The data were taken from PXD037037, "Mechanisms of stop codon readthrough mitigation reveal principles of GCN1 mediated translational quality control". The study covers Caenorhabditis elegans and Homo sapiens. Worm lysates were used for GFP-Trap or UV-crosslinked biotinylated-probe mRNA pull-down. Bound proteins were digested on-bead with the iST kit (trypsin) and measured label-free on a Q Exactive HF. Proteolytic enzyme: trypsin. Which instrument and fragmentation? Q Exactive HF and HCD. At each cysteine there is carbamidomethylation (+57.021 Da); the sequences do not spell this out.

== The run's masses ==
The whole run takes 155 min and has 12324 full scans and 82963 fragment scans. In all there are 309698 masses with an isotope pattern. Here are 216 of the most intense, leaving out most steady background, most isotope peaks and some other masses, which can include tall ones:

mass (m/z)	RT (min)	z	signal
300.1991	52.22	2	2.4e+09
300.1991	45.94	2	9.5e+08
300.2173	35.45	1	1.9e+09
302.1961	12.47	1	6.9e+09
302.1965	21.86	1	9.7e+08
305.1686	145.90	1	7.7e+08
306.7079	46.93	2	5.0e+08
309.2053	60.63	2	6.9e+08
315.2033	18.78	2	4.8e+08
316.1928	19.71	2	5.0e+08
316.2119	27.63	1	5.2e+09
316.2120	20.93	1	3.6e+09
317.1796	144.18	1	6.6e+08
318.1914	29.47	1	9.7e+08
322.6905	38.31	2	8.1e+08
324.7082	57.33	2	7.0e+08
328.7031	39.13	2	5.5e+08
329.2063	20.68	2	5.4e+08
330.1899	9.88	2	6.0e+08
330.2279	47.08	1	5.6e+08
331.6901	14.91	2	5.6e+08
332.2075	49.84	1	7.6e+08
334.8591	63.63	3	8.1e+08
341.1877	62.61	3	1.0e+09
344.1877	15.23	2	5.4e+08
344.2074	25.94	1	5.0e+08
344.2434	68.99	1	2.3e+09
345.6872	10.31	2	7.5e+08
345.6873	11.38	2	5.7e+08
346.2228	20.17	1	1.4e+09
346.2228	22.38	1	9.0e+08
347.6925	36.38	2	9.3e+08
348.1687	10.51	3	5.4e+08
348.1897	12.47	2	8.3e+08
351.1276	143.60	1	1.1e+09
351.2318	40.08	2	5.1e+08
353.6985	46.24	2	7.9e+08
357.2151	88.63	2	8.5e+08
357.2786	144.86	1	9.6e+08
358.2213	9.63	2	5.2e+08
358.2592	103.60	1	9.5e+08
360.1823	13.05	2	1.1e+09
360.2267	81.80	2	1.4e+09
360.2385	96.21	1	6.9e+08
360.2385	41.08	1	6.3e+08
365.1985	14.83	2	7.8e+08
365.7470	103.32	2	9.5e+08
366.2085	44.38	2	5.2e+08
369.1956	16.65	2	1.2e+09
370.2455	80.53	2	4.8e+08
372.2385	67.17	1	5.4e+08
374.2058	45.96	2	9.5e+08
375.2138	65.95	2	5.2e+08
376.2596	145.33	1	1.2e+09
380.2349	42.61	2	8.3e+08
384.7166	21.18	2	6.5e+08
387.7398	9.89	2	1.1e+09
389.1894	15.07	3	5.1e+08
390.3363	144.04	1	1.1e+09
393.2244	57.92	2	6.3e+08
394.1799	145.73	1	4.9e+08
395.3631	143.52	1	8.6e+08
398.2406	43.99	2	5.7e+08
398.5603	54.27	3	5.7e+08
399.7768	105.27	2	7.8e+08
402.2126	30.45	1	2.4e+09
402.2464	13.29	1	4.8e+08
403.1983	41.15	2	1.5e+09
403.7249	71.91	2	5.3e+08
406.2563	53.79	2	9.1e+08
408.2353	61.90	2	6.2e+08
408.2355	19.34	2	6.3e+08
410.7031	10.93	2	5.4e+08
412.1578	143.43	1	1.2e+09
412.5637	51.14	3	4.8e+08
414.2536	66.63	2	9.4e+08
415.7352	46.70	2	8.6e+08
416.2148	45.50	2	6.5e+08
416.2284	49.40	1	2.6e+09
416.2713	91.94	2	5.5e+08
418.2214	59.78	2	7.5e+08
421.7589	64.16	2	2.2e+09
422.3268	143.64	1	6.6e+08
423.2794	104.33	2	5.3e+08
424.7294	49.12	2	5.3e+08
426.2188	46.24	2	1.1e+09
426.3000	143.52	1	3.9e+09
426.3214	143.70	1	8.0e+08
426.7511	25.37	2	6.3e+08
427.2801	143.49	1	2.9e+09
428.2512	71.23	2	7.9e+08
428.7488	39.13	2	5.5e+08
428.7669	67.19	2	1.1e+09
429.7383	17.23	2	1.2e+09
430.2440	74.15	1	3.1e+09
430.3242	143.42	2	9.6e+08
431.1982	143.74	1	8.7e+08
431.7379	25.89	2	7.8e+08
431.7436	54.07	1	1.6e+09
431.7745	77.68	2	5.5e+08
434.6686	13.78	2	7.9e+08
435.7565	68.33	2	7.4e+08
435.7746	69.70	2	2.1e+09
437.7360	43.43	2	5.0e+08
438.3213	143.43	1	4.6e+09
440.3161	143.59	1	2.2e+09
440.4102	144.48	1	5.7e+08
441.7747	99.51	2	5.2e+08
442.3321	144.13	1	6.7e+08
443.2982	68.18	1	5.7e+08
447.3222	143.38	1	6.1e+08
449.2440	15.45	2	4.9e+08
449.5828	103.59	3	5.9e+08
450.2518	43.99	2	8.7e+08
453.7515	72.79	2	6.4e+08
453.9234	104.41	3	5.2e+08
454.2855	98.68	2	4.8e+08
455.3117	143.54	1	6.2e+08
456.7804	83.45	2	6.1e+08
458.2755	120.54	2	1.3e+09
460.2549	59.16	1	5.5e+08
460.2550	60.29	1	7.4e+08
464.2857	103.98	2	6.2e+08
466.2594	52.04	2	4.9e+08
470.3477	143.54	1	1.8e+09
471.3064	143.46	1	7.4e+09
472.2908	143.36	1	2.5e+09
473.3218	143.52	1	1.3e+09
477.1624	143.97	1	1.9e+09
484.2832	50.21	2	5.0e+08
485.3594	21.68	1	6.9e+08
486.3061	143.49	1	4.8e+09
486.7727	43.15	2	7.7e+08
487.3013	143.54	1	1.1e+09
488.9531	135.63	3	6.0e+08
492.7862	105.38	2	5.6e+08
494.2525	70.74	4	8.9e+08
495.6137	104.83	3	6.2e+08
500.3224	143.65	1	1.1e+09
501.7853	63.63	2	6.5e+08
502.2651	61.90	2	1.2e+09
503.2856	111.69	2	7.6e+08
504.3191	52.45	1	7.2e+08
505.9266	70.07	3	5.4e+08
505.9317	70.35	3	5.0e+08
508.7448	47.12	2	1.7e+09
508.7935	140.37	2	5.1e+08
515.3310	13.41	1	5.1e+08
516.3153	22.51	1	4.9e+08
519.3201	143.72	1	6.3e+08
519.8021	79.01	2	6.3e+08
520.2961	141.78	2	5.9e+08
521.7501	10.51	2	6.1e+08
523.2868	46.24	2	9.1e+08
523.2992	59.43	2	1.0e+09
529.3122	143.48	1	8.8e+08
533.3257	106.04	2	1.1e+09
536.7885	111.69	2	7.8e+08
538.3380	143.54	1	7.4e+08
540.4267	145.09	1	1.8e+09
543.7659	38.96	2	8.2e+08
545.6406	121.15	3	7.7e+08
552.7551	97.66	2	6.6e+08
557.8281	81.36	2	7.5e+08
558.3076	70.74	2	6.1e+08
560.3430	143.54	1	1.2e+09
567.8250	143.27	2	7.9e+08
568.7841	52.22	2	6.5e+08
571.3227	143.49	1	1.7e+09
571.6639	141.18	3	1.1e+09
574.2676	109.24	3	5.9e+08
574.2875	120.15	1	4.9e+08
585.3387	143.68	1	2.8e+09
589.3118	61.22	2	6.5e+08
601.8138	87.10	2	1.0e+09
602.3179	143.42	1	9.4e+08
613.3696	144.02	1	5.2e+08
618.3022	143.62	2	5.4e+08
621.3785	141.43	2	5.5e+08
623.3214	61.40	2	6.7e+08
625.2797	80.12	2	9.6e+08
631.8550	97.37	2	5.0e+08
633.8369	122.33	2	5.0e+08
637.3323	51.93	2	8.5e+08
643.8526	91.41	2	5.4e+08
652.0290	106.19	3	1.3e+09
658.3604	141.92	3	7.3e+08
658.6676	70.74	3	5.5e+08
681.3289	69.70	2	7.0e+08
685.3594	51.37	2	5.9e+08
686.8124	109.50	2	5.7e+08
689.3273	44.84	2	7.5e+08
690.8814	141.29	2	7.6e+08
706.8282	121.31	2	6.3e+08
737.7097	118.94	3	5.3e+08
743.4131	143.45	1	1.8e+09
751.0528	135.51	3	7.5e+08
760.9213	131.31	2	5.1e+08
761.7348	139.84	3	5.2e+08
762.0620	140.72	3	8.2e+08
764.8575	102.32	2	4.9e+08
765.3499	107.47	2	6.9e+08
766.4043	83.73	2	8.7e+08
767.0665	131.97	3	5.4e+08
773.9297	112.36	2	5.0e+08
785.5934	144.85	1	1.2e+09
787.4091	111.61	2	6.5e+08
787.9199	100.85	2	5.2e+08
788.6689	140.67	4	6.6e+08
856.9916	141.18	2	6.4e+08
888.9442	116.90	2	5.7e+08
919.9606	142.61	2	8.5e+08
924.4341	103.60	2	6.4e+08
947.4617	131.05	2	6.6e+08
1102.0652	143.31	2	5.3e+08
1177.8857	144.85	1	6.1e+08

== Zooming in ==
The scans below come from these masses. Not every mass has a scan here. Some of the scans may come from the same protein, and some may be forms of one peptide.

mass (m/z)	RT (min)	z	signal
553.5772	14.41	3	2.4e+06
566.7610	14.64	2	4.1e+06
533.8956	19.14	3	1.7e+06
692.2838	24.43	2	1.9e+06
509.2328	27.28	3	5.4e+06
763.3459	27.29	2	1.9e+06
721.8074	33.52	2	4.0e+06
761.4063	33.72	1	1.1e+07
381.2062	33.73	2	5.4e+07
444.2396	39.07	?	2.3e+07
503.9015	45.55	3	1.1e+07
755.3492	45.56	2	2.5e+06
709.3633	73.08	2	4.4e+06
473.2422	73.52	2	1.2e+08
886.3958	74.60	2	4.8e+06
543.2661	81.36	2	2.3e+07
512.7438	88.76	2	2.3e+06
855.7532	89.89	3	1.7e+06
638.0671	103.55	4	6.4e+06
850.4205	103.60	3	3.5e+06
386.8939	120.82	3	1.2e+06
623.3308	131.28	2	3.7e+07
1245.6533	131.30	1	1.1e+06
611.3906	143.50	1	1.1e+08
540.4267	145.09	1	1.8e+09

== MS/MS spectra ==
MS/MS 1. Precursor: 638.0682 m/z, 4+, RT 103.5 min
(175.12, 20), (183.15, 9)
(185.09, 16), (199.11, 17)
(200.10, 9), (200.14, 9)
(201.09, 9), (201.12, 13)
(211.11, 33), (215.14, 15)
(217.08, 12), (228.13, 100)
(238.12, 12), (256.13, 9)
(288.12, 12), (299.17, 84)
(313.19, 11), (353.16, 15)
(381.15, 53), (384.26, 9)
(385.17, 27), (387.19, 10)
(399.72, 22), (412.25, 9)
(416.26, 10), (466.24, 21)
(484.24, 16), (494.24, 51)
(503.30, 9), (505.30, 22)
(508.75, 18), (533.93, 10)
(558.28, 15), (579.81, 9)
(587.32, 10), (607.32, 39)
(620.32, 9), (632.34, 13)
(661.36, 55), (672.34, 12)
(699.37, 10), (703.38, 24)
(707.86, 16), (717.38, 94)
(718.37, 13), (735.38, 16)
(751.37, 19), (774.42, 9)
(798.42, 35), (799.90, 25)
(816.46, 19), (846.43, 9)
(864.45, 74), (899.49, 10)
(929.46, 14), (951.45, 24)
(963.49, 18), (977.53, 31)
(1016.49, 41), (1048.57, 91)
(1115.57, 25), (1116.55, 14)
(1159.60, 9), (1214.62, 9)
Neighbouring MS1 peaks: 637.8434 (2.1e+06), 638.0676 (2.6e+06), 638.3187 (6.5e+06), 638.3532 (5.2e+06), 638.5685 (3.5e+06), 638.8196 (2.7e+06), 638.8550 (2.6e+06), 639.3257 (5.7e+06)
Match: DGAHIIQTDPSAEVVSMHGTSIGAR
Est. probability: 99%
Other contenders: none in contention
Protein: Proteasome subunit alpha type-1 (pas-6, O44156)
Labelled peaks: y1 at 175.12, internal PS at 185.09, internal AE at 201.09, internal SI at 201.12, internal TD at 217.08, internal PSA-H2O at 238.12, internal PSA at 256.13, internal SAE at 288.12, a4 at 353.16, b4 at 381.15, internal PSAE at 385.17, internal SAEV at 387.19, y8(2+) at 399.72, y4 at 416.26, a5 at 466.24, internal PSAEV at 484.24, b5 at 494.24, y5 at 503.30, y10(2+) at 508.75, y11(2+) at 558.28, y6-NH3 at 587.32, b6 at 607.32, y7 at 661.36, y13(2+) at 672.34, y14(2+) at 707.86, b7-H2O at 717.38, b7 at 735.38, y15(2+) at 751.37, y8 at 798.42, y16(2+) at 799.90, y9 at 929.46, b9 at 951.45, y10 at 1016.49, y11 at 1115.57, y12 at 1214.62
Probable co-eluting peptide: VQAIFPDGSLTK [z=2] - b2 at 228.13, b3 at 299.17, b4 at 412.25, y5 at 505.30, y6 at 620.32, y8 at 864.45, y9 at 977.53, y10 at 1048.57

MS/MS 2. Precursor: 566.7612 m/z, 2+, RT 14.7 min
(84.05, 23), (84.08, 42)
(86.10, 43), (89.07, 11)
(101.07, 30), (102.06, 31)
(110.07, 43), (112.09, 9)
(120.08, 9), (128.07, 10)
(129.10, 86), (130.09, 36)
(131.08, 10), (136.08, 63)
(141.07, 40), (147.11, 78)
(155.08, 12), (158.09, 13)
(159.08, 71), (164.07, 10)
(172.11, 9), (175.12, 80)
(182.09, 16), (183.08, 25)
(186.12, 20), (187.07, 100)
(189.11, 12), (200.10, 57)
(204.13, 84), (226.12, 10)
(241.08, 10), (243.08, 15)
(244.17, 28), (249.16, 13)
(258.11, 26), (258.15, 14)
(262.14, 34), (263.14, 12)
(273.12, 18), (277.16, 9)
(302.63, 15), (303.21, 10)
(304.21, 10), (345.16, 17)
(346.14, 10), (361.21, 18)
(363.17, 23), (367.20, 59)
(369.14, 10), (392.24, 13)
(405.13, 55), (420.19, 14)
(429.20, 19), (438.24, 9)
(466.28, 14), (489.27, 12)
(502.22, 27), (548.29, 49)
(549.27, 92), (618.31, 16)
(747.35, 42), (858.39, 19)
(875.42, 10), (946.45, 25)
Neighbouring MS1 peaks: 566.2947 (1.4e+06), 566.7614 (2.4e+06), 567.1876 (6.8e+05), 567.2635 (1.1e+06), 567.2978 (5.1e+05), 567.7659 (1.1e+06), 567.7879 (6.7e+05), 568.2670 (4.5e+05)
Match: GEAQEEQVDK
Est. probability: 99%
Other contenders: none in contention
Protein: DNA-directed RNA polymerase II subunit RPB1 (ama-1, P16356)
Labelled peaks: immonium E-H2O at 84.05, immonium K-NH3 at 84.08, immonium Q at 101.07, immonium E at 102.06, y1-H2O at 129.10, y1-NH3 at 130.09, y1 at 147.11, a2 at 159.08, b2 at 187.07, b3 at 258.11, y2 at 262.14, y3 at 361.21, b4-NH3 at 369.14, y7-H2O(2+) at 429.20, y4 at 489.27, y5 at 618.31, y6 at 747.35, y7-NH3 at 858.39, y7 at 875.42, y8 at 946.45

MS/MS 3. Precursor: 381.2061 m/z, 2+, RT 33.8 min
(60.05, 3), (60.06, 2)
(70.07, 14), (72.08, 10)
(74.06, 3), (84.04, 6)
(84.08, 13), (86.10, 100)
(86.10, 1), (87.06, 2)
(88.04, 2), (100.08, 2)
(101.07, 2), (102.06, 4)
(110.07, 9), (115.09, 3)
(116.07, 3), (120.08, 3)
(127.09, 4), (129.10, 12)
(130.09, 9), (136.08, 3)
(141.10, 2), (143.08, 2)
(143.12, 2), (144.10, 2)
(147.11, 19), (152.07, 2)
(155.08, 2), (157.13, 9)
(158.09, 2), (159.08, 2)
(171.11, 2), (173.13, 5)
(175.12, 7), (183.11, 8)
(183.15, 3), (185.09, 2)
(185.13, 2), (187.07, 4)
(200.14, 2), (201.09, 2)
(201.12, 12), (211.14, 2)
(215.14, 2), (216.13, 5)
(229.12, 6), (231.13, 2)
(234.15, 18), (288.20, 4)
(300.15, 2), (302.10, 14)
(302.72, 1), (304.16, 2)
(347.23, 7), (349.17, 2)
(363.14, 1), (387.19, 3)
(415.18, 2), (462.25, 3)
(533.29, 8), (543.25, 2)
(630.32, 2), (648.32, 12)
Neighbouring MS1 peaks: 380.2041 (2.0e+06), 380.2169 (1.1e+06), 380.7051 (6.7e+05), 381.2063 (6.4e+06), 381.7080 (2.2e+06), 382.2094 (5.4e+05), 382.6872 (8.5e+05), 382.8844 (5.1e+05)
Match: LDADLSK
Est. probability: 95%
Other contenders: none in contention
Protein: Acyl carrier protein (ndab-2, Q20122)
Labelled peaks: immonium S at 60.05, immonium K-NH3 at 84.08, immonium L/I at 86.10, immonium D at 88.04, y1-H2O at 129.10, y1-NH3 at 130.09, y1 at 147.11, internal DA-CO at 159.08, internal DA at 187.07, a2 at 201.12, y2-H2O at 216.13, b2 at 229.12, y2 at 234.15, b3 at 300.15, internal DAD at 302.10, y3 at 347.23, a4 at 387.19, b4 at 415.18, y4 at 462.25, y5 at 533.29, y6-H2O at 630.32, y6 at 648.32

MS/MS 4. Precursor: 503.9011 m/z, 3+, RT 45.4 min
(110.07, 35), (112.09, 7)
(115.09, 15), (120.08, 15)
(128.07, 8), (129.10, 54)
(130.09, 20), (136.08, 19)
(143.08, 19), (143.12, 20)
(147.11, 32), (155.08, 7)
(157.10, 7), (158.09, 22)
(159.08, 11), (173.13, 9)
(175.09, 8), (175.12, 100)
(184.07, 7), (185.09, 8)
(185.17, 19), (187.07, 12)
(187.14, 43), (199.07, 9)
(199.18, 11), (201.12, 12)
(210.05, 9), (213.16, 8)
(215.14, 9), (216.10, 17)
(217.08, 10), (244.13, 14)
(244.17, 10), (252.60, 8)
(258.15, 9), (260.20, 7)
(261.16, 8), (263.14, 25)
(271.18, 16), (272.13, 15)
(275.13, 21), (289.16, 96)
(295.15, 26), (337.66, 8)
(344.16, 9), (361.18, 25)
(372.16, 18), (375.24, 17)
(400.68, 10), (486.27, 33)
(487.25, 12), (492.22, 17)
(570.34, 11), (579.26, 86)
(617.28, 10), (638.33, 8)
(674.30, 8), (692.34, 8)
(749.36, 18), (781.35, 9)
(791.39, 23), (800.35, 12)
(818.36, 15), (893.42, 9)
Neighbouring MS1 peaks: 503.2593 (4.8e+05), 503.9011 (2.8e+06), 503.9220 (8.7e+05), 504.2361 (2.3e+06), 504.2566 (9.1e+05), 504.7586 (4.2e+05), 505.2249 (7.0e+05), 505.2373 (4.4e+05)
Match: HHN[Deamidated]GGIGSGISMGER
Est. probability: 95%
Other contenders: none in contention
Protein: SXP/RAL-2 family protein Ani s 5-like cation-binding domain-containing protein (srlf-7, Q18577)
Labelled peaks: immonium H at 110.07, immonium R-NH3 at 112.09, y1-NH3 at 158.09, y1 at 175.12, b5(2+) at 252.60, internal IGS at 258.15, b2 at 275.13, b7(2+) at 337.66, y3-NH3 at 344.16, y3 at 361.18, b8-H2O(2+) at 372.16, b9-H2O(2+) at 400.68, y4 at 492.22, y5 at 579.26, b6 at 617.28, b7 at 674.30, y6 at 692.34, y7 at 749.36, b9-H2O at 800.35, b9 at 818.36, y9 at 893.42

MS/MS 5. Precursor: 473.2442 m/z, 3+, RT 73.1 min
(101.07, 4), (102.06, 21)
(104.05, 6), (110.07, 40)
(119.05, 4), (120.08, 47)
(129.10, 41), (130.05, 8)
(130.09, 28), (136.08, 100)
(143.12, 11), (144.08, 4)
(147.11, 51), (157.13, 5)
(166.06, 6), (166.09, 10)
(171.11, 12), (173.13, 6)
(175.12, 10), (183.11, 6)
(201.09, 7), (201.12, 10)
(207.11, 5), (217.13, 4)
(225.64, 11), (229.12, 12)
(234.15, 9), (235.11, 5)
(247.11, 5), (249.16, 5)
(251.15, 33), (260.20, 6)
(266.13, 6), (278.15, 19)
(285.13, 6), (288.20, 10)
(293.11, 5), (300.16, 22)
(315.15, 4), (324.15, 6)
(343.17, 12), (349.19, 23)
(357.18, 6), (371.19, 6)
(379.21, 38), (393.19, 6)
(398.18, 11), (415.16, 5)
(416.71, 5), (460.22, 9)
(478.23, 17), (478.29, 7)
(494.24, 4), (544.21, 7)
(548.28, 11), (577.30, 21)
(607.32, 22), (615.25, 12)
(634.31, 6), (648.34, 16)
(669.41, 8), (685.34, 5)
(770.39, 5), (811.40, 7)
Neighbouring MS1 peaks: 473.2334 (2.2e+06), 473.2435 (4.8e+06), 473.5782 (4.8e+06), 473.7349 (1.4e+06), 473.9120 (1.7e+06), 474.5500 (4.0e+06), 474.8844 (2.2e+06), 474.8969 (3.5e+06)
Match: LHQVEYAVEAMK
Est. probability: 99%
Other contenders: none in contention
Protein: Proteasome subunit alpha type-1 (pas-6, O44156)
Labelled peaks: immonium Q at 101.07, immonium E at 102.06, immonium M at 104.05, immonium H at 110.07, y1-H2O at 129.10, y1-NH3 at 130.09, immonium Y at 136.08, internal AV-CO at 143.12, y1 at 147.11, internal AV at 171.11, internal EA at 201.09, internal VE-CO at 201.12, internal YA-CO at 207.11, internal VE at 229.12, internal YA at 235.11, b2 at 251.15, internal HQ at 266.13, y2 at 278.15, internal EY at 293.11, internal AVE at 300.16, y3 at 349.19, internal QVE at 357.18, internal AVEA at 371.19, b3 at 379.21, y4-H2O at 460.22, y4 at 478.23, internal HQVE at 494.24, y5 at 577.30, b5 at 607.32, y6 at 648.34, b6 at 770.39, y7 at 811.40

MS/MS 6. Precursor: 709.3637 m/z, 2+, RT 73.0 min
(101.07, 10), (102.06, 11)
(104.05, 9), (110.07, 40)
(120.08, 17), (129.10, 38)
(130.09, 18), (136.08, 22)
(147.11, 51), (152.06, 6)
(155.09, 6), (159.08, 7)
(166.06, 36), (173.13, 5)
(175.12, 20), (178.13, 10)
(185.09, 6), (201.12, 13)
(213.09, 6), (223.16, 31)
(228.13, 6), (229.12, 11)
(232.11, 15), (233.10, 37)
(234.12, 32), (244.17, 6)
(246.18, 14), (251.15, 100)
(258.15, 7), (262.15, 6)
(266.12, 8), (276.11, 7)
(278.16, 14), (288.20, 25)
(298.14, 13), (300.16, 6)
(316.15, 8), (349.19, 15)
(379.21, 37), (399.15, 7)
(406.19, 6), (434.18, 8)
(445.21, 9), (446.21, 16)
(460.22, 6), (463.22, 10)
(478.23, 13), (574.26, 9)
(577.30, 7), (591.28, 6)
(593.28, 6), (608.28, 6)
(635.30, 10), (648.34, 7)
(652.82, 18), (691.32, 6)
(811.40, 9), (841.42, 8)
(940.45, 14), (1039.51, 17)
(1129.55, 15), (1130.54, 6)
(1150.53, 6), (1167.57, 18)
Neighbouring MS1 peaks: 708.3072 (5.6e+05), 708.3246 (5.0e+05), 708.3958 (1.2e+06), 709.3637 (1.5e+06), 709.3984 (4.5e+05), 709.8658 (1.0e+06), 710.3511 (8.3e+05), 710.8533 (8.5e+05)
The same neutral mass as scan 5, in a different charge state and at about the same time. The peaks in common include that scan's b3, y1, y2, y3, y4, y5, y6 and y7.
Match: LHQVEYAVEAMK
Est. probability: 99%
Other contenders: none in contention
Protein: Proteasome subunit alpha type-1 (pas-6, O44156)
Labelled peaks: immonium Q at 101.07, immonium E at 102.06, immonium M at 104.05, immonium H at 110.07, y1-H2O at 129.10, y1-NH3 at 130.09, immonium Y at 136.08, y1 at 147.11, internal VE-CO at 201.12, a2 at 223.16, internal QV at 228.13, internal VE at 229.12, b2 at 251.15, internal HQ at 266.12, y2 at 278.16, internal AVE at 300.16, y3 at 349.19, b3 at 379.21, y4-H2O at 460.22, internal VEYA at 463.22, y4 at 478.23, y5 at 577.30, y6 at 648.34, y11(2+) at 652.82, y7 at 811.40, b7 at 841.42, y8 at 940.45, y9 at 1039.51, y10-NH3 at 1150.53, y10 at 1167.57

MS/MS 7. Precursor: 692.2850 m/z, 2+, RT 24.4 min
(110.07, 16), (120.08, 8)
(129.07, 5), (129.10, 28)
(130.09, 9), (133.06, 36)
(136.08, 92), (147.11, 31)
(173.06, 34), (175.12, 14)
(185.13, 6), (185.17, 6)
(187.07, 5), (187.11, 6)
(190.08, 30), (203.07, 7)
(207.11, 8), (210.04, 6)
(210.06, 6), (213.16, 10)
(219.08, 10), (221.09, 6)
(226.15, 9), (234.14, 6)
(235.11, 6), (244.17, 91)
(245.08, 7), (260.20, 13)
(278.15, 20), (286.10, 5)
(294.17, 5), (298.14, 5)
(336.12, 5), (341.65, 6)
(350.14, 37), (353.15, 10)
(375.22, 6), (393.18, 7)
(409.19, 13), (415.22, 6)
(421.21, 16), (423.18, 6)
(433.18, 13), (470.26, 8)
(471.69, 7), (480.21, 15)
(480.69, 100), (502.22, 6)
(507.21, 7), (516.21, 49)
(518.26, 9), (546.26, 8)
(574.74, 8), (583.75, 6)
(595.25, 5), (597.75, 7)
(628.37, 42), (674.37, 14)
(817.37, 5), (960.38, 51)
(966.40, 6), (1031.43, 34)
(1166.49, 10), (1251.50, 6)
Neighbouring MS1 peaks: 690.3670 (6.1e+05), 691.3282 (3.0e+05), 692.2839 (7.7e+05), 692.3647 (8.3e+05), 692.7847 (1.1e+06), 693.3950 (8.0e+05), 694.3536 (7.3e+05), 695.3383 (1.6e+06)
Match: HRDGESYDAYGN
Est. probability: 99%
Other contenders: none in contention
Protein: SXP/RAL-2 family protein Ani s 5-like cation-binding domain-containing protein (srlf-7, Q18577)
Labelled peaks: immonium H at 110.07, y1 at 133.06, immonium Y at 136.08, y2-NH3 at 173.06, internal GE at 187.07, y2 at 190.08, internal AY-CO at 207.11, internal YG at 221.09, internal AY at 235.11, b2 at 294.17, y3-NH3 at 336.12, b6(2+) at 341.65, internal YDA at 350.14, y3 at 353.15, b7(2+) at 423.18, b8-H2O(2+) at 471.69, b8(2+) at 480.69, b9-H2O(2+) at 507.21, b9(2+) at 516.21, b5 at 595.25, b10(2+) at 597.75, b8 at 960.38, b9 at 1031.43, b11 at 1251.50

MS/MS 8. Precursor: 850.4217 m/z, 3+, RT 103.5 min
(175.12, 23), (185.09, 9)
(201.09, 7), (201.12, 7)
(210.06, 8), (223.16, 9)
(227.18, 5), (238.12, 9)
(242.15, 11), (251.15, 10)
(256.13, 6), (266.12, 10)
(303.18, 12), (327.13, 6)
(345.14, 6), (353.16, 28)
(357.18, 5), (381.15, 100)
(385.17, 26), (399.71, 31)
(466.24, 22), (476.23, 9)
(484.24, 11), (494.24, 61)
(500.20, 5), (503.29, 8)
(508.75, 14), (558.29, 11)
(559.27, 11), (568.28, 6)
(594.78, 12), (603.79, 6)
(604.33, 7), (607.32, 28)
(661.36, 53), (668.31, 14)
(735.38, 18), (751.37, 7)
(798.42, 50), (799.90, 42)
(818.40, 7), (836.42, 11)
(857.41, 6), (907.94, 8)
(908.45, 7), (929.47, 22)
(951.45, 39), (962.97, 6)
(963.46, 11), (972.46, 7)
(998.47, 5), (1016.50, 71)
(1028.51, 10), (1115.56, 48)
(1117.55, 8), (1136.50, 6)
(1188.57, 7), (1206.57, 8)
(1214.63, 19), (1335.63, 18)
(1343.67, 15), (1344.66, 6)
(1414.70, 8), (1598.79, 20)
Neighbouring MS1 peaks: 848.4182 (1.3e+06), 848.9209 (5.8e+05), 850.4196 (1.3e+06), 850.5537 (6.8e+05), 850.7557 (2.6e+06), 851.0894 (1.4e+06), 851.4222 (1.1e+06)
The same neutral mass as scan 1, at another charge and at about the same time. Recurring here: that scan's y9, y10, y10(2+), y11, y11(2+), y12, y15(2+) and y16(2+).
Match: DGAHIIQTDPSAEVVSMHGTSIGAR
Est. probability: 99%
Other contenders: none in contention
Protein: Proteasome subunit alpha type-1 (pas-6, O44156)
Labelled peaks: y1 at 175.12, internal PS at 185.09, internal AE at 201.09, internal SI at 201.12, internal HI-CO at 223.16, internal II at 227.18, internal PSA-H2O at 238.12, internal IQ at 242.15, internal HI at 251.15, internal PSA at 256.13, internal GAH at 266.12, y3 at 303.18, internal QTD-H2O at 327.13, internal QTD at 345.14, a4 at 353.16, b4 at 381.15, internal PSAE at 385.17, y8(2+) at 399.71, a5 at 466.24, b9(2+) at 476.23, internal PSAEV at 484.24, b5 at 494.24, y5 at 503.29, y10(2+) at 508.75, y11(2+) at 558.29, b11-H2O(2+) at 559.27, b11(2+) at 568.28, b12-H2O(2+) at 594.78, b12(2+) at 603.79, y6 at 604.33, b6 at 607.32, y7 at 661.36, b13(2+) at 668.31, b7 at 735.38, y15(2+) at 751.37, y8 at 798.42, y16(2+) at 799.90, b8 at 836.42, y17(2+) at 857.41, y18(2+) at 907.94, y9 at 929.47, b9 at 951.45, y19-H2O(2+) at 962.97, y19-NH3(2+) at 963.46, y10 at 1016.50, y20(2+) at 1028.51, y11 at 1115.56, b12-H2O at 1188.57, b12 at 1206.57, y12 at 1214.63, b13 at 1335.63, y13 at 1343.67, y14 at 1414.70, y16 at 1598.79

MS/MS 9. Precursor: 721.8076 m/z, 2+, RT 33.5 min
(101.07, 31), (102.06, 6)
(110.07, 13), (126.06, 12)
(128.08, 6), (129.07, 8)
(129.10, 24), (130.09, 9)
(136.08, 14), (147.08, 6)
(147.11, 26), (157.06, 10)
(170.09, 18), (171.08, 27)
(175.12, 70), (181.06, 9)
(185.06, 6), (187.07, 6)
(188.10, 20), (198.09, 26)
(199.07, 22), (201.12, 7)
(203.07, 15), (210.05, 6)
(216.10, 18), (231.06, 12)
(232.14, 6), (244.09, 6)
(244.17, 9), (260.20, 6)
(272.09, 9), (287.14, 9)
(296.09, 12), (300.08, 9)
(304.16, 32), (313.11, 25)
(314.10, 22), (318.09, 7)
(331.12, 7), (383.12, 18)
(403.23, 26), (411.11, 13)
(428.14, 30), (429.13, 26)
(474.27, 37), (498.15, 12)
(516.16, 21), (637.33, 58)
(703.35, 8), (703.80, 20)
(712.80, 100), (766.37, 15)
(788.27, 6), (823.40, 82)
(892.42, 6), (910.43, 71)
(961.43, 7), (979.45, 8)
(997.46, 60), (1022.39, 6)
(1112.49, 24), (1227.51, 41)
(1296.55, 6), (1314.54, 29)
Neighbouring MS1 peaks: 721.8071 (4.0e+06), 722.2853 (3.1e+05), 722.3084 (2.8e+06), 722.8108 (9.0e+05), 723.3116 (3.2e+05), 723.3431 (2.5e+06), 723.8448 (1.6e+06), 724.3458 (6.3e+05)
Match: QSDDSSGEYAVER
Est. probability: 99%
Other contenders: none in contention
Protein: Chromo domain-containing protein cec-4 (cec-4, Q19972)
Labelled peaks: a1 at 101.07, immonium E at 102.06, immonium Y at 136.08, y1 at 175.12, internal SD-H2O at 185.06, internal GE at 187.07, a2 at 188.10, b2-H2O at 198.09, b2-NH3 at 199.07, internal SD at 203.07, b2 at 216.10, internal DD at 231.06, y2-NH3 at 287.14, internal SDD-H2O at 300.08, y2 at 304.16, b3-H2O at 313.11, b3-NH3 at 314.10, internal SDD at 318.09, b3 at 331.12, y3 at 403.23, b4-H2O at 428.14, b4-NH3 at 429.13, y4 at 474.27, b5-NH3 at 516.16, y5 at 637.33, parent-H2O(2+) at 712.80, y6 at 766.37, b8-H2O at 788.27, y7 at 823.40, y8-H2O at 892.42, y8 at 910.43, y9-H2O at 979.45, y9 at 997.46, y10 at 1112.49, y11 at 1227.51, y12-H2O at 1296.55, y12 at 1314.54

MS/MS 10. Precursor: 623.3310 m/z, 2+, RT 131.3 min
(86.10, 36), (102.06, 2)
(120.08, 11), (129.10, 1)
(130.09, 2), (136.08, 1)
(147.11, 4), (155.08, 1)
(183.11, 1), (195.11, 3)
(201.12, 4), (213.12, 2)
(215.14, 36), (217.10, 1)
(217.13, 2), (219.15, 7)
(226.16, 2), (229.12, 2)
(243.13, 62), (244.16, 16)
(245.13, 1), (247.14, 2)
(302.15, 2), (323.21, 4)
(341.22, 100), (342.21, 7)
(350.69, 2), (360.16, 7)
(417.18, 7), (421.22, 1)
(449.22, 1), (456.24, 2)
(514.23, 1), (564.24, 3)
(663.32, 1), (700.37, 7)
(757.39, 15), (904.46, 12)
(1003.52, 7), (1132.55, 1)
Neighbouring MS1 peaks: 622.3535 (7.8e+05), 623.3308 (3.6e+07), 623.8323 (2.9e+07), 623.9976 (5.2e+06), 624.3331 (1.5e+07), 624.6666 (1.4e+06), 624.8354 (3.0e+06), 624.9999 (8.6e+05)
Match: IEVFGPFDPPK
Est. probability: 99%
Other contenders: none in contention
Protein: Acyl carrier protein (ndab-2, Q20122)
Labelled peaks: immonium L/I at 86.10, immonium E at 102.06, immonium F at 120.08, y1-H2O at 129.10, y1-NH3 at 130.09, y1 at 147.11, internal GP at 155.08, internal PP at 195.11, internal EV-CO at 201.12, a2 at 215.14, internal PF-CO at 217.13, internal VF-CO at 219.15, y2-H2O at 226.16, internal EV at 229.12, b2 at 243.13, y2 at 244.16, internal PF at 245.13, internal VF at 247.14, internal FGP at 302.15, y3-H2O at 323.21, y3 at 341.22, y6(2+) at 350.69, internal PFD at 360.16, internal GPFD at 417.18, internal FGPF at 449.22, y4 at 456.24, y6 at 700.37, y7 at 757.39, y8 at 904.46, y9 at 1003.52

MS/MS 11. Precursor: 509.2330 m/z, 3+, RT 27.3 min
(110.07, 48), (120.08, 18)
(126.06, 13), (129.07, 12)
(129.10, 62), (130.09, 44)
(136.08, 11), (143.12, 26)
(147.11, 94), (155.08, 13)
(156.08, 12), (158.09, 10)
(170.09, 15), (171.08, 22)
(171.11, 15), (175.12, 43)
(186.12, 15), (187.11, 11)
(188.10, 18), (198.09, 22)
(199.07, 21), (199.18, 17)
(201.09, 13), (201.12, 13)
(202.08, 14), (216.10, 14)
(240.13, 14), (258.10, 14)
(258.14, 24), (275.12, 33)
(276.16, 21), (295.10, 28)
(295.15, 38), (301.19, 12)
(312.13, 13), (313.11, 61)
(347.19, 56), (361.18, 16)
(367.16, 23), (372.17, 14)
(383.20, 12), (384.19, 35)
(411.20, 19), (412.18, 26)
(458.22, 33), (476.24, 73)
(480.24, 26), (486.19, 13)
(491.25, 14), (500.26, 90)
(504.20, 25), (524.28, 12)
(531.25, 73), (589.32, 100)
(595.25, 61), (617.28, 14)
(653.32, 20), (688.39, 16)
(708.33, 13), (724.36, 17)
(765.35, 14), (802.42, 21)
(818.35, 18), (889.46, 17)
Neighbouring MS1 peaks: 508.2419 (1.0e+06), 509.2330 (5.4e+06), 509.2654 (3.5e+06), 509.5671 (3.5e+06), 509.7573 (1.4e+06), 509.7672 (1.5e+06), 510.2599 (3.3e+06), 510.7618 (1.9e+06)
Relative to scan 4, the neutral mass is about 16.00 Da heavier. Recurring here: that scan's b2, b6, b9, y1 and y3. Shifted by that mass: scan 4's y5 to 595.25, y7 to 765.35.
Match: HHN[Deamidated]GGIGSGISM[Oxidation]GER
Est. probability: 95%
Other contenders: none in contention
Protein: SXP/RAL-2 family protein Ani s 5-like cation-binding domain-containing protein (srlf-7, Q18577)
Labelled peaks: immonium H at 110.07, y1-NH3 at 158.09, y1 at 175.12, internal GSG at 202.08, internal IGS-H2O at 240.13, internal IGS at 258.14, b2 at 275.12, y3 at 361.18, b8-H2O(2+) at 372.17, b5-H2O at 486.19, b5 at 504.20, y11-H2O(2+) at 531.25, y5 at 595.25, b6 at 617.28, y7 at 765.35, b9 at 818.35

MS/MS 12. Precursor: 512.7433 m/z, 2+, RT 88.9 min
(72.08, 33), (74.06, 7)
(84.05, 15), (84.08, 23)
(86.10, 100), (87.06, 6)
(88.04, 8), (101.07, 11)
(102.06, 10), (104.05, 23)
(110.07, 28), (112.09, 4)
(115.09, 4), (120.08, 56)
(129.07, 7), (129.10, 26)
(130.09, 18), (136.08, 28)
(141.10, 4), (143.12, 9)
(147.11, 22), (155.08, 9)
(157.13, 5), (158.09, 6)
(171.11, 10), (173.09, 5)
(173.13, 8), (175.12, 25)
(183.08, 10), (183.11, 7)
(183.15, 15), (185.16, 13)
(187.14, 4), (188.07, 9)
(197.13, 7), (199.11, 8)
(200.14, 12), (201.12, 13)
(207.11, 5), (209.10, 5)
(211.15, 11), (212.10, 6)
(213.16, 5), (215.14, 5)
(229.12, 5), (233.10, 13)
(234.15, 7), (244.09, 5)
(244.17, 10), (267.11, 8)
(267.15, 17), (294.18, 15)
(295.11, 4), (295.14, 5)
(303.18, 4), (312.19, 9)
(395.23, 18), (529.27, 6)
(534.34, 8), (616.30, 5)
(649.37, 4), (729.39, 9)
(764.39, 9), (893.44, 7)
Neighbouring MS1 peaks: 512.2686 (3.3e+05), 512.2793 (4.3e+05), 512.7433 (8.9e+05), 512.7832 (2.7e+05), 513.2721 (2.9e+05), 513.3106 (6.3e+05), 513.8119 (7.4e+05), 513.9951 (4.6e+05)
Match: MEDDVFLR
Est. probability: 99%
Other contenders: none in contention
Protein: DNA-directed RNA polymerase II subunit RPB1 (ama-1, P16356)
Labelled peaks: immonium V at 72.08, immonium E-H2O at 84.05, immonium L/I at 86.10, immonium D at 88.04, immonium E at 102.06, immonium M at 104.05, immonium R-NH3 at 112.09, immonium F at 120.08, y1-NH3 at 158.09, y1 at 175.12, a2 at 233.10, y4 at 534.34, y5 at 649.37, y6 at 764.39, y7 at 893.44

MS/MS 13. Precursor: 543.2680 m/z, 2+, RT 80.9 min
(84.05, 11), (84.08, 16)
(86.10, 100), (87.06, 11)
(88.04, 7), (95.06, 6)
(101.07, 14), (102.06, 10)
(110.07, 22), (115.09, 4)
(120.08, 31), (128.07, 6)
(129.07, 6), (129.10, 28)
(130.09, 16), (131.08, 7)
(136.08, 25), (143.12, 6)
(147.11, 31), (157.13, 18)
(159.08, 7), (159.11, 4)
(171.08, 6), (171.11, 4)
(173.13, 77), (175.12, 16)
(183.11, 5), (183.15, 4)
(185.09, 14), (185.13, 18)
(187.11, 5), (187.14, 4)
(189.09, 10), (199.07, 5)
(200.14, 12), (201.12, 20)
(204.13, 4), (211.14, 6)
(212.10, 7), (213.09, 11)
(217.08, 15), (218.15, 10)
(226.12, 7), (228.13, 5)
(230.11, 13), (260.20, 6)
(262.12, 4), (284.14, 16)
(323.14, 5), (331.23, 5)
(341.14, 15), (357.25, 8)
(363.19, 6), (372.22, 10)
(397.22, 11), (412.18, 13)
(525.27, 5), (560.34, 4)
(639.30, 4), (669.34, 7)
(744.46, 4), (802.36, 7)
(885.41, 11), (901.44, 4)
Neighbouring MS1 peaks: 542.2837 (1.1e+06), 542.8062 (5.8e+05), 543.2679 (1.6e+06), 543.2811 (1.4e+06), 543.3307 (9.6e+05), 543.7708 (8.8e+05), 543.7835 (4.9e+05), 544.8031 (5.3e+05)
Match: SLSEFNNFK
Est. probability: 90%
Other contenders: none in contention
Protein: DNA-directed RNA polymerase II subunit RPB1 (ama-1, P16356)
Labelled peaks: immonium E-H2O at 84.05, immonium K-NH3 at 84.08, immonium L/I at 86.10, immonium N at 87.06, immonium E at 102.06, immonium F at 120.08, y1-H2O at 129.10, y1-NH3 at 130.09, y1 at 147.11, a2 at 173.13, b2-H2O at 183.11, b2 at 201.12, y5 at 669.34, y7 at 885.41

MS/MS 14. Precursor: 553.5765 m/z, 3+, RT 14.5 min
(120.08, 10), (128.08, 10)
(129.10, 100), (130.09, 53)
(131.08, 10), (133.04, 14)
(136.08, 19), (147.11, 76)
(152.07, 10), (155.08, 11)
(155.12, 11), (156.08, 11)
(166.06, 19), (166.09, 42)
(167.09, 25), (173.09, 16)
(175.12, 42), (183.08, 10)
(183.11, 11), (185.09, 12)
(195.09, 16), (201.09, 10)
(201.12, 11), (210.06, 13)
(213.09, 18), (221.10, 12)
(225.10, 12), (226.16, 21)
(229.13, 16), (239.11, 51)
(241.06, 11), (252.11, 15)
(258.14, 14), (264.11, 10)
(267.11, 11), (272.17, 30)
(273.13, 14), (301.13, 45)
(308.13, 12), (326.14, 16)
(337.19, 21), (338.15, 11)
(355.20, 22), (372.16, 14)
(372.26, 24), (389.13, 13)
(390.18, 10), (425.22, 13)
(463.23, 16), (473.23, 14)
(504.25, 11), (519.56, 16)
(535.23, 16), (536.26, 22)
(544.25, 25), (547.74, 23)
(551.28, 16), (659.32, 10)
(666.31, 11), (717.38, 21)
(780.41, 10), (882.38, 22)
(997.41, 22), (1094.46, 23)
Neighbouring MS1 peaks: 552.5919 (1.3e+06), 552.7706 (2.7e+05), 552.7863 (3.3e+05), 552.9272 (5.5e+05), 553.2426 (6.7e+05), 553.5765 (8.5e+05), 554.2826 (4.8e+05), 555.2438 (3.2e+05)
Match: THSTHPDSEDSGPYK as its M+1 isotope
Est. probability: 99%
Other contenders: none in contention
Protein: DNA-directed RNA polymerase II subunit RPB1 (ama-1, P16356)
Labelled peaks: y1-H2O at 129.10, y1-NH3 at 130.09, immonium Y at 136.08, y1 at 147.11, b2-H2O at 221.10, b2 at 239.11, b3-H2O at 308.13, b3 at 326.14, internal EDSG at 389.13, y14(3+) at 519.56, y10(2+) at 547.74, y5 at 551.28, y6 at 666.31, y8 at 882.38, y9 at 997.41, y10 at 1094.46

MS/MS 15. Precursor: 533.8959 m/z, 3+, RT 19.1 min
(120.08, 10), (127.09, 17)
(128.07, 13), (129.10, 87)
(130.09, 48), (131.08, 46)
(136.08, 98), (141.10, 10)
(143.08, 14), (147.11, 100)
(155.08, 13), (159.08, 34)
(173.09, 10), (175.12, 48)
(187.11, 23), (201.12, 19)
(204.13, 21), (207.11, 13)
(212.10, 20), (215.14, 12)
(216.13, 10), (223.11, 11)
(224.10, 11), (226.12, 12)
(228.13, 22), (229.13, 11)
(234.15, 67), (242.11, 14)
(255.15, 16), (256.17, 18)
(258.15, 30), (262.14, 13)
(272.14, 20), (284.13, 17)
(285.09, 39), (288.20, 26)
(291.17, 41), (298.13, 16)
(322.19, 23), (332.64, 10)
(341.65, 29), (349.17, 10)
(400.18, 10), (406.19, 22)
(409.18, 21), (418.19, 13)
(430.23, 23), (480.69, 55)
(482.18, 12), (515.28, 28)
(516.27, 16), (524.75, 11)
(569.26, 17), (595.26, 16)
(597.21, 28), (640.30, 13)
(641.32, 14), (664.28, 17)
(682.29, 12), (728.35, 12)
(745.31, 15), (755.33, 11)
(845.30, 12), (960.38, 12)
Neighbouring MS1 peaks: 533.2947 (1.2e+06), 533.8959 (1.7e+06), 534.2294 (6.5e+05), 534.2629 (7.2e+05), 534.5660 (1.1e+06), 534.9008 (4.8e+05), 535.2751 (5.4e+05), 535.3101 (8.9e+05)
Relative to scan 7, the neutral mass is about 216.11 Da heavier. Recurring here: that scan's b5, b6(2+), b8 and b8(2+). Shifted by that mass: that scan's y1 to 349.17 (y3 here), y2 to 406.19 (y4 here), y3 to 569.26 (y5 here).
Match: HRDGESYDAYGN[Deamidated]SK
Est. probability: 99%
Other contenders: none in contention
Protein: SXP/RAL-2 family protein Ani s 5-like cation-binding domain-containing protein (srlf-7, Q18577)
Labelled peaks: y1-H2O at 129.10, y1-NH3 at 130.09, immonium Y at 136.08, y1 at 147.11, y2-H2O at 216.13, y2 at 234.15, b5(2+) at 298.13, b6-H2O(2+) at 332.64, b6(2+) at 341.65, y3 at 349.17, y4 at 406.19, b8(2+) at 480.69, y5 at 569.26, b5 at 595.26, y6 at 640.30, b6-H2O at 664.28, b6 at 682.29, y7 at 755.33, b8 at 960.38

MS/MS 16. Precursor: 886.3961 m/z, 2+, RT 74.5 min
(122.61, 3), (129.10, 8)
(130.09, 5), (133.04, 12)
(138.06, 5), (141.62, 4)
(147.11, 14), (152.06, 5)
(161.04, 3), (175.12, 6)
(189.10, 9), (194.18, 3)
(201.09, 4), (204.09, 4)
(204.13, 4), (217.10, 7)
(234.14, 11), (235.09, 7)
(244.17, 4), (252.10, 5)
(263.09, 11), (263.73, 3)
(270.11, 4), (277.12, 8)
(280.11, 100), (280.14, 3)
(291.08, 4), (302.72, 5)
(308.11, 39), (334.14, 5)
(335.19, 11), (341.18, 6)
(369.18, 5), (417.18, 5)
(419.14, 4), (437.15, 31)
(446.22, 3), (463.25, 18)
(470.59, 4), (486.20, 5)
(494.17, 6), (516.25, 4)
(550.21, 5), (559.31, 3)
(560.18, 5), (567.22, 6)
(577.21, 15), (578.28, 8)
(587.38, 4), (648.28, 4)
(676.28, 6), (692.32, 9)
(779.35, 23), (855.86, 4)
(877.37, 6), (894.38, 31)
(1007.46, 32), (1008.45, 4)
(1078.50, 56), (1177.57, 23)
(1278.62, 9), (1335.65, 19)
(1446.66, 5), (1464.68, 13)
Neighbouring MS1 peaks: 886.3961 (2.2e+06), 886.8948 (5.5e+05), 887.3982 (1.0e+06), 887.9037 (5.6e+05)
Match: CFEGTVALDSNDQTSK
Est. probability: 99%
Other contenders: none in contention
Protein: Activin_recp domain-containing protein (CELE_Y4C6B.7, Q7YZG3)
Labelled peaks: y1-H2O at 129.10, y1-NH3 at 130.09, a1 at 133.04, y1 at 147.11, y2 at 234.14, internal FE at 277.12, a2 at 280.11, b2 at 308.11, internal FEG at 334.14, y3 at 335.19, b3-H2O at 419.14, b3 at 437.15, y4-NH3 at 446.22, y4 at 463.25, b4 at 494.17, b5-H2O at 577.21, y5 at 578.28, b6-H2O at 676.28, y6 at 692.32, y7 at 779.35, y8-NH3 at 877.37, y8 at 894.38, y9 at 1007.46, y10 at 1078.50, y11 at 1177.57, y12 at 1278.62, y13 at 1335.65, y14-H2O at 1446.66, y14 at 1464.68

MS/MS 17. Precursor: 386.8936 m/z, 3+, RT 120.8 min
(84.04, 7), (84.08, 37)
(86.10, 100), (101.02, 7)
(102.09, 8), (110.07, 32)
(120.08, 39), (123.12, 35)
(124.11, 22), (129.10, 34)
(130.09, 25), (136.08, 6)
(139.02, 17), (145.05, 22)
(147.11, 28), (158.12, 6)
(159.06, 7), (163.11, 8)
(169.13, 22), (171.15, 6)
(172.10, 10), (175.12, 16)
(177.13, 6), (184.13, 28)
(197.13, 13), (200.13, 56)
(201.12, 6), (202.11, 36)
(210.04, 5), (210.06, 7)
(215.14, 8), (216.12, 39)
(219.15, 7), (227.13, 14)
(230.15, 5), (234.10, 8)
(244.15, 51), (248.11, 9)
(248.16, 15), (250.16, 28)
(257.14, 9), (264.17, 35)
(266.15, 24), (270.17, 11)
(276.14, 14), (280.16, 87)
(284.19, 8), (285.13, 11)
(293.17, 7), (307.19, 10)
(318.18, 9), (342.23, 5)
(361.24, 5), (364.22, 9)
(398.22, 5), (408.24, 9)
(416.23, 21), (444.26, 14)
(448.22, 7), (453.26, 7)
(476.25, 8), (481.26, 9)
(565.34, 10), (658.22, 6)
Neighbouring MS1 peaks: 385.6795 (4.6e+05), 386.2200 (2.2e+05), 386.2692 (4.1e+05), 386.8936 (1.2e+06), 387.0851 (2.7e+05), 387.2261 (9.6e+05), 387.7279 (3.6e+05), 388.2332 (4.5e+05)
Match: PVFHIGFLTK
Est. probability: 90%
Other contenders: none in contention
Protein: DNA-directed RNA polymerase II subunit RPB1 (ama-1, P16356)
Labelled peaks: immonium K-NH3 at 84.08, immonium L/I at 86.10, immonium H at 110.07, immonium F at 120.08, y1-H2O at 129.10, y1-NH3 at 130.09, y1 at 147.11, a2 at 169.13, b2 at 197.13, y2-H2O at 230.15, y2 at 248.16, internal IGF at 318.18, y3 at 361.24, internal FHI at 398.22, y7(2+) at 408.24, a4 at 453.26, b4 at 481.26, y5 at 565.34

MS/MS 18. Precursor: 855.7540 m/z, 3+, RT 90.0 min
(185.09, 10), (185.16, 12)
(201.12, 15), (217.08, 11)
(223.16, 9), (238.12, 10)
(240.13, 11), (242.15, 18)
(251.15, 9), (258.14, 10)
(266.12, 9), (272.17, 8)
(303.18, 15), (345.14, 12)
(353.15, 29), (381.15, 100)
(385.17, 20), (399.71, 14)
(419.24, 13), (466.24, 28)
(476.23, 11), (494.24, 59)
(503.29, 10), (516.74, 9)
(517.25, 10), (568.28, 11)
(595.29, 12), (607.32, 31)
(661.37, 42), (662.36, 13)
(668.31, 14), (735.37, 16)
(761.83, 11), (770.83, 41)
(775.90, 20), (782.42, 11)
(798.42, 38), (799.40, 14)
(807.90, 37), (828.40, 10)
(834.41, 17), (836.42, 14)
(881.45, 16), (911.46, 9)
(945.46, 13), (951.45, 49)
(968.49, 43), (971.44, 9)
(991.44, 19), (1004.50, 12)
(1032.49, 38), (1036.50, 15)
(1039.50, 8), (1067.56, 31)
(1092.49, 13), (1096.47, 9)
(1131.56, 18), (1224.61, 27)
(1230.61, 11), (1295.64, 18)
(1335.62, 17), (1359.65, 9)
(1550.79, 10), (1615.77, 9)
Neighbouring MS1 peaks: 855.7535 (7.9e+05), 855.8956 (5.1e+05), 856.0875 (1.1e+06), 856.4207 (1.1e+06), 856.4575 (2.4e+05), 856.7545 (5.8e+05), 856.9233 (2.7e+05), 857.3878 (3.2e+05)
Against scan 1, this peptide measures about 16.00 Da heavier. Recurring here: that scan's b5, b6, b7, b9, y5, y7, y8 and y8(2+). Shifted by that mass, divided by the ion's charge: scan 1's y9 to 945.46, y10 to 1032.49, y10(2+) to 516.74, y11 to 1131.56, y12 to 1230.61.
Match: DGAHIIQTDPSAEVVSM[Oxidation]HGTSIGAR
Est. probability: 99%
Other contenders: none in contention
Protein: Proteasome subunit alpha type-1 (pas-6, O44156)
Labelled peaks: internal PS at 185.09, internal SI at 201.12, internal TD at 217.08, internal HI-CO at 223.16, internal SIG-H2O at 240.13, internal IQ at 242.15, internal HI at 251.15, internal SIG at 258.14, internal GAH at 266.12, y3 at 303.18, internal QTD at 345.14, a4 at 353.15, b4 at 381.15, internal PSAE at 385.17, y8(2+) at 399.71, a5 at 466.24, b9(2+) at 476.23, b5 at 494.24, y5 at 503.29, y10(2+) at 516.74, y10(2+) isotope at 517.25, b11(2+) at 568.28, b6 at 607.32, y7 at 661.37, b13(2+) at 668.31, b7 at 735.37, y16-CH4SO(2+) at 775.90, y8 at 798.42, y16(2+) at 807.90, b8 at 836.42, y9-CH4SO at 881.45, y9 at 945.46, b9 at 951.45, y10-CH4SO at 968.49, y19-NH3(2+) at 971.44, y20-CH4SO(2+) at 1004.50, y10 at 1032.49, y20(2+) at 1036.50, y11-CH4SO at 1067.56, y11 at 1131.56, y12 at 1230.61, b13 at 1335.62, y13 at 1359.65, y16-CH4SO at 1550.79

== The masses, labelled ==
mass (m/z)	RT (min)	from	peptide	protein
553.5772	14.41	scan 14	THSTHPDSEDSGPYK as its M+1 isotope	ama-1
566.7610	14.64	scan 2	GEAQEEQVDK	ama-1
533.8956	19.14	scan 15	HRDGESYDAYGN[Deamidated]SK	srlf-7
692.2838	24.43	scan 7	HRDGESYDAYGN	srlf-7
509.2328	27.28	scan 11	HHN[Deamidated]GGIGSGISM[Oxidation]GER	srlf-7
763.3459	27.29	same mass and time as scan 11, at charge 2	HHN[Deamidated]GGIGSGISM[Oxidation]GER	srlf-7
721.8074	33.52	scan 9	QSDDSSGEYAVER	cec-4
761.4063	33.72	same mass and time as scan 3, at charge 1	LDADLSK	ndab-2
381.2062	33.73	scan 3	LDADLSK	ndab-2
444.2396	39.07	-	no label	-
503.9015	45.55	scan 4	HHN[Deamidated]GGIGSGISMGER	srlf-7
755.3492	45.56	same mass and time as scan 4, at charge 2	HHN[Deamidated]GGIGSGISMGER	srlf-7
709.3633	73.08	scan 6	LHQVEYAVEAMK	pas-6
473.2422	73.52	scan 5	LHQVEYAVEAMK	pas-6
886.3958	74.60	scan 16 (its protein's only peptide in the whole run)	CFEGTVALDSNDQTSK	Activin_recp domain-containing protein (Q7YZG3) (rests on one peptide)
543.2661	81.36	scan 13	SLSEFNNFK	ama-1
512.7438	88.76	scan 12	MEDDVFLR	ama-1
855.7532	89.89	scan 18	DGAHIIQTDPSAEVVSM[Oxidation]HGTSIGAR	pas-6
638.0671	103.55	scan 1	DGAHIIQTDPSAEVVSMHGTSIGAR	pas-6
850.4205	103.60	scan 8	DGAHIIQTDPSAEVVSMHGTSIGAR	pas-6
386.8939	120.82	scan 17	PVFHIGFLTK	ama-1
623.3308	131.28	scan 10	IEVFGPFDPPK	ndab-2
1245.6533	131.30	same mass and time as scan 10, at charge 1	IEVFGPFDPPK	ndab-2
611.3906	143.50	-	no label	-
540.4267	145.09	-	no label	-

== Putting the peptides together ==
- Scans 1, 5, 6, 8 and 18: 2 peptides of Proteasome subunit alpha type-1 (pas-6, O44156). These scans cover residues 19-30 and 140-164 of its 260 residues.
- Scans 2, 12, 13, 14 and 17: 5 peptides of DNA-directed RNA polymerase II subunit RPB1 (ama-1, P16356). These scans cover residues 88-97, 599-613, 753-761 and 1261-1278 of its 1856 residues.
- Scans 3 and 10: 2 peptides of Acyl carrier protein (ndab-2, Q20122). These scans cover residues 48-58 and 89-95 of its 145 residues.
- Scans 4, 7, 11 and 15: 3 peptides of SXP/RAL-2 family protein Ani s 5-like cation-binding domain-containing protein (srlf-7, Q18577). These scans cover residues 214-242 of its 251 residues.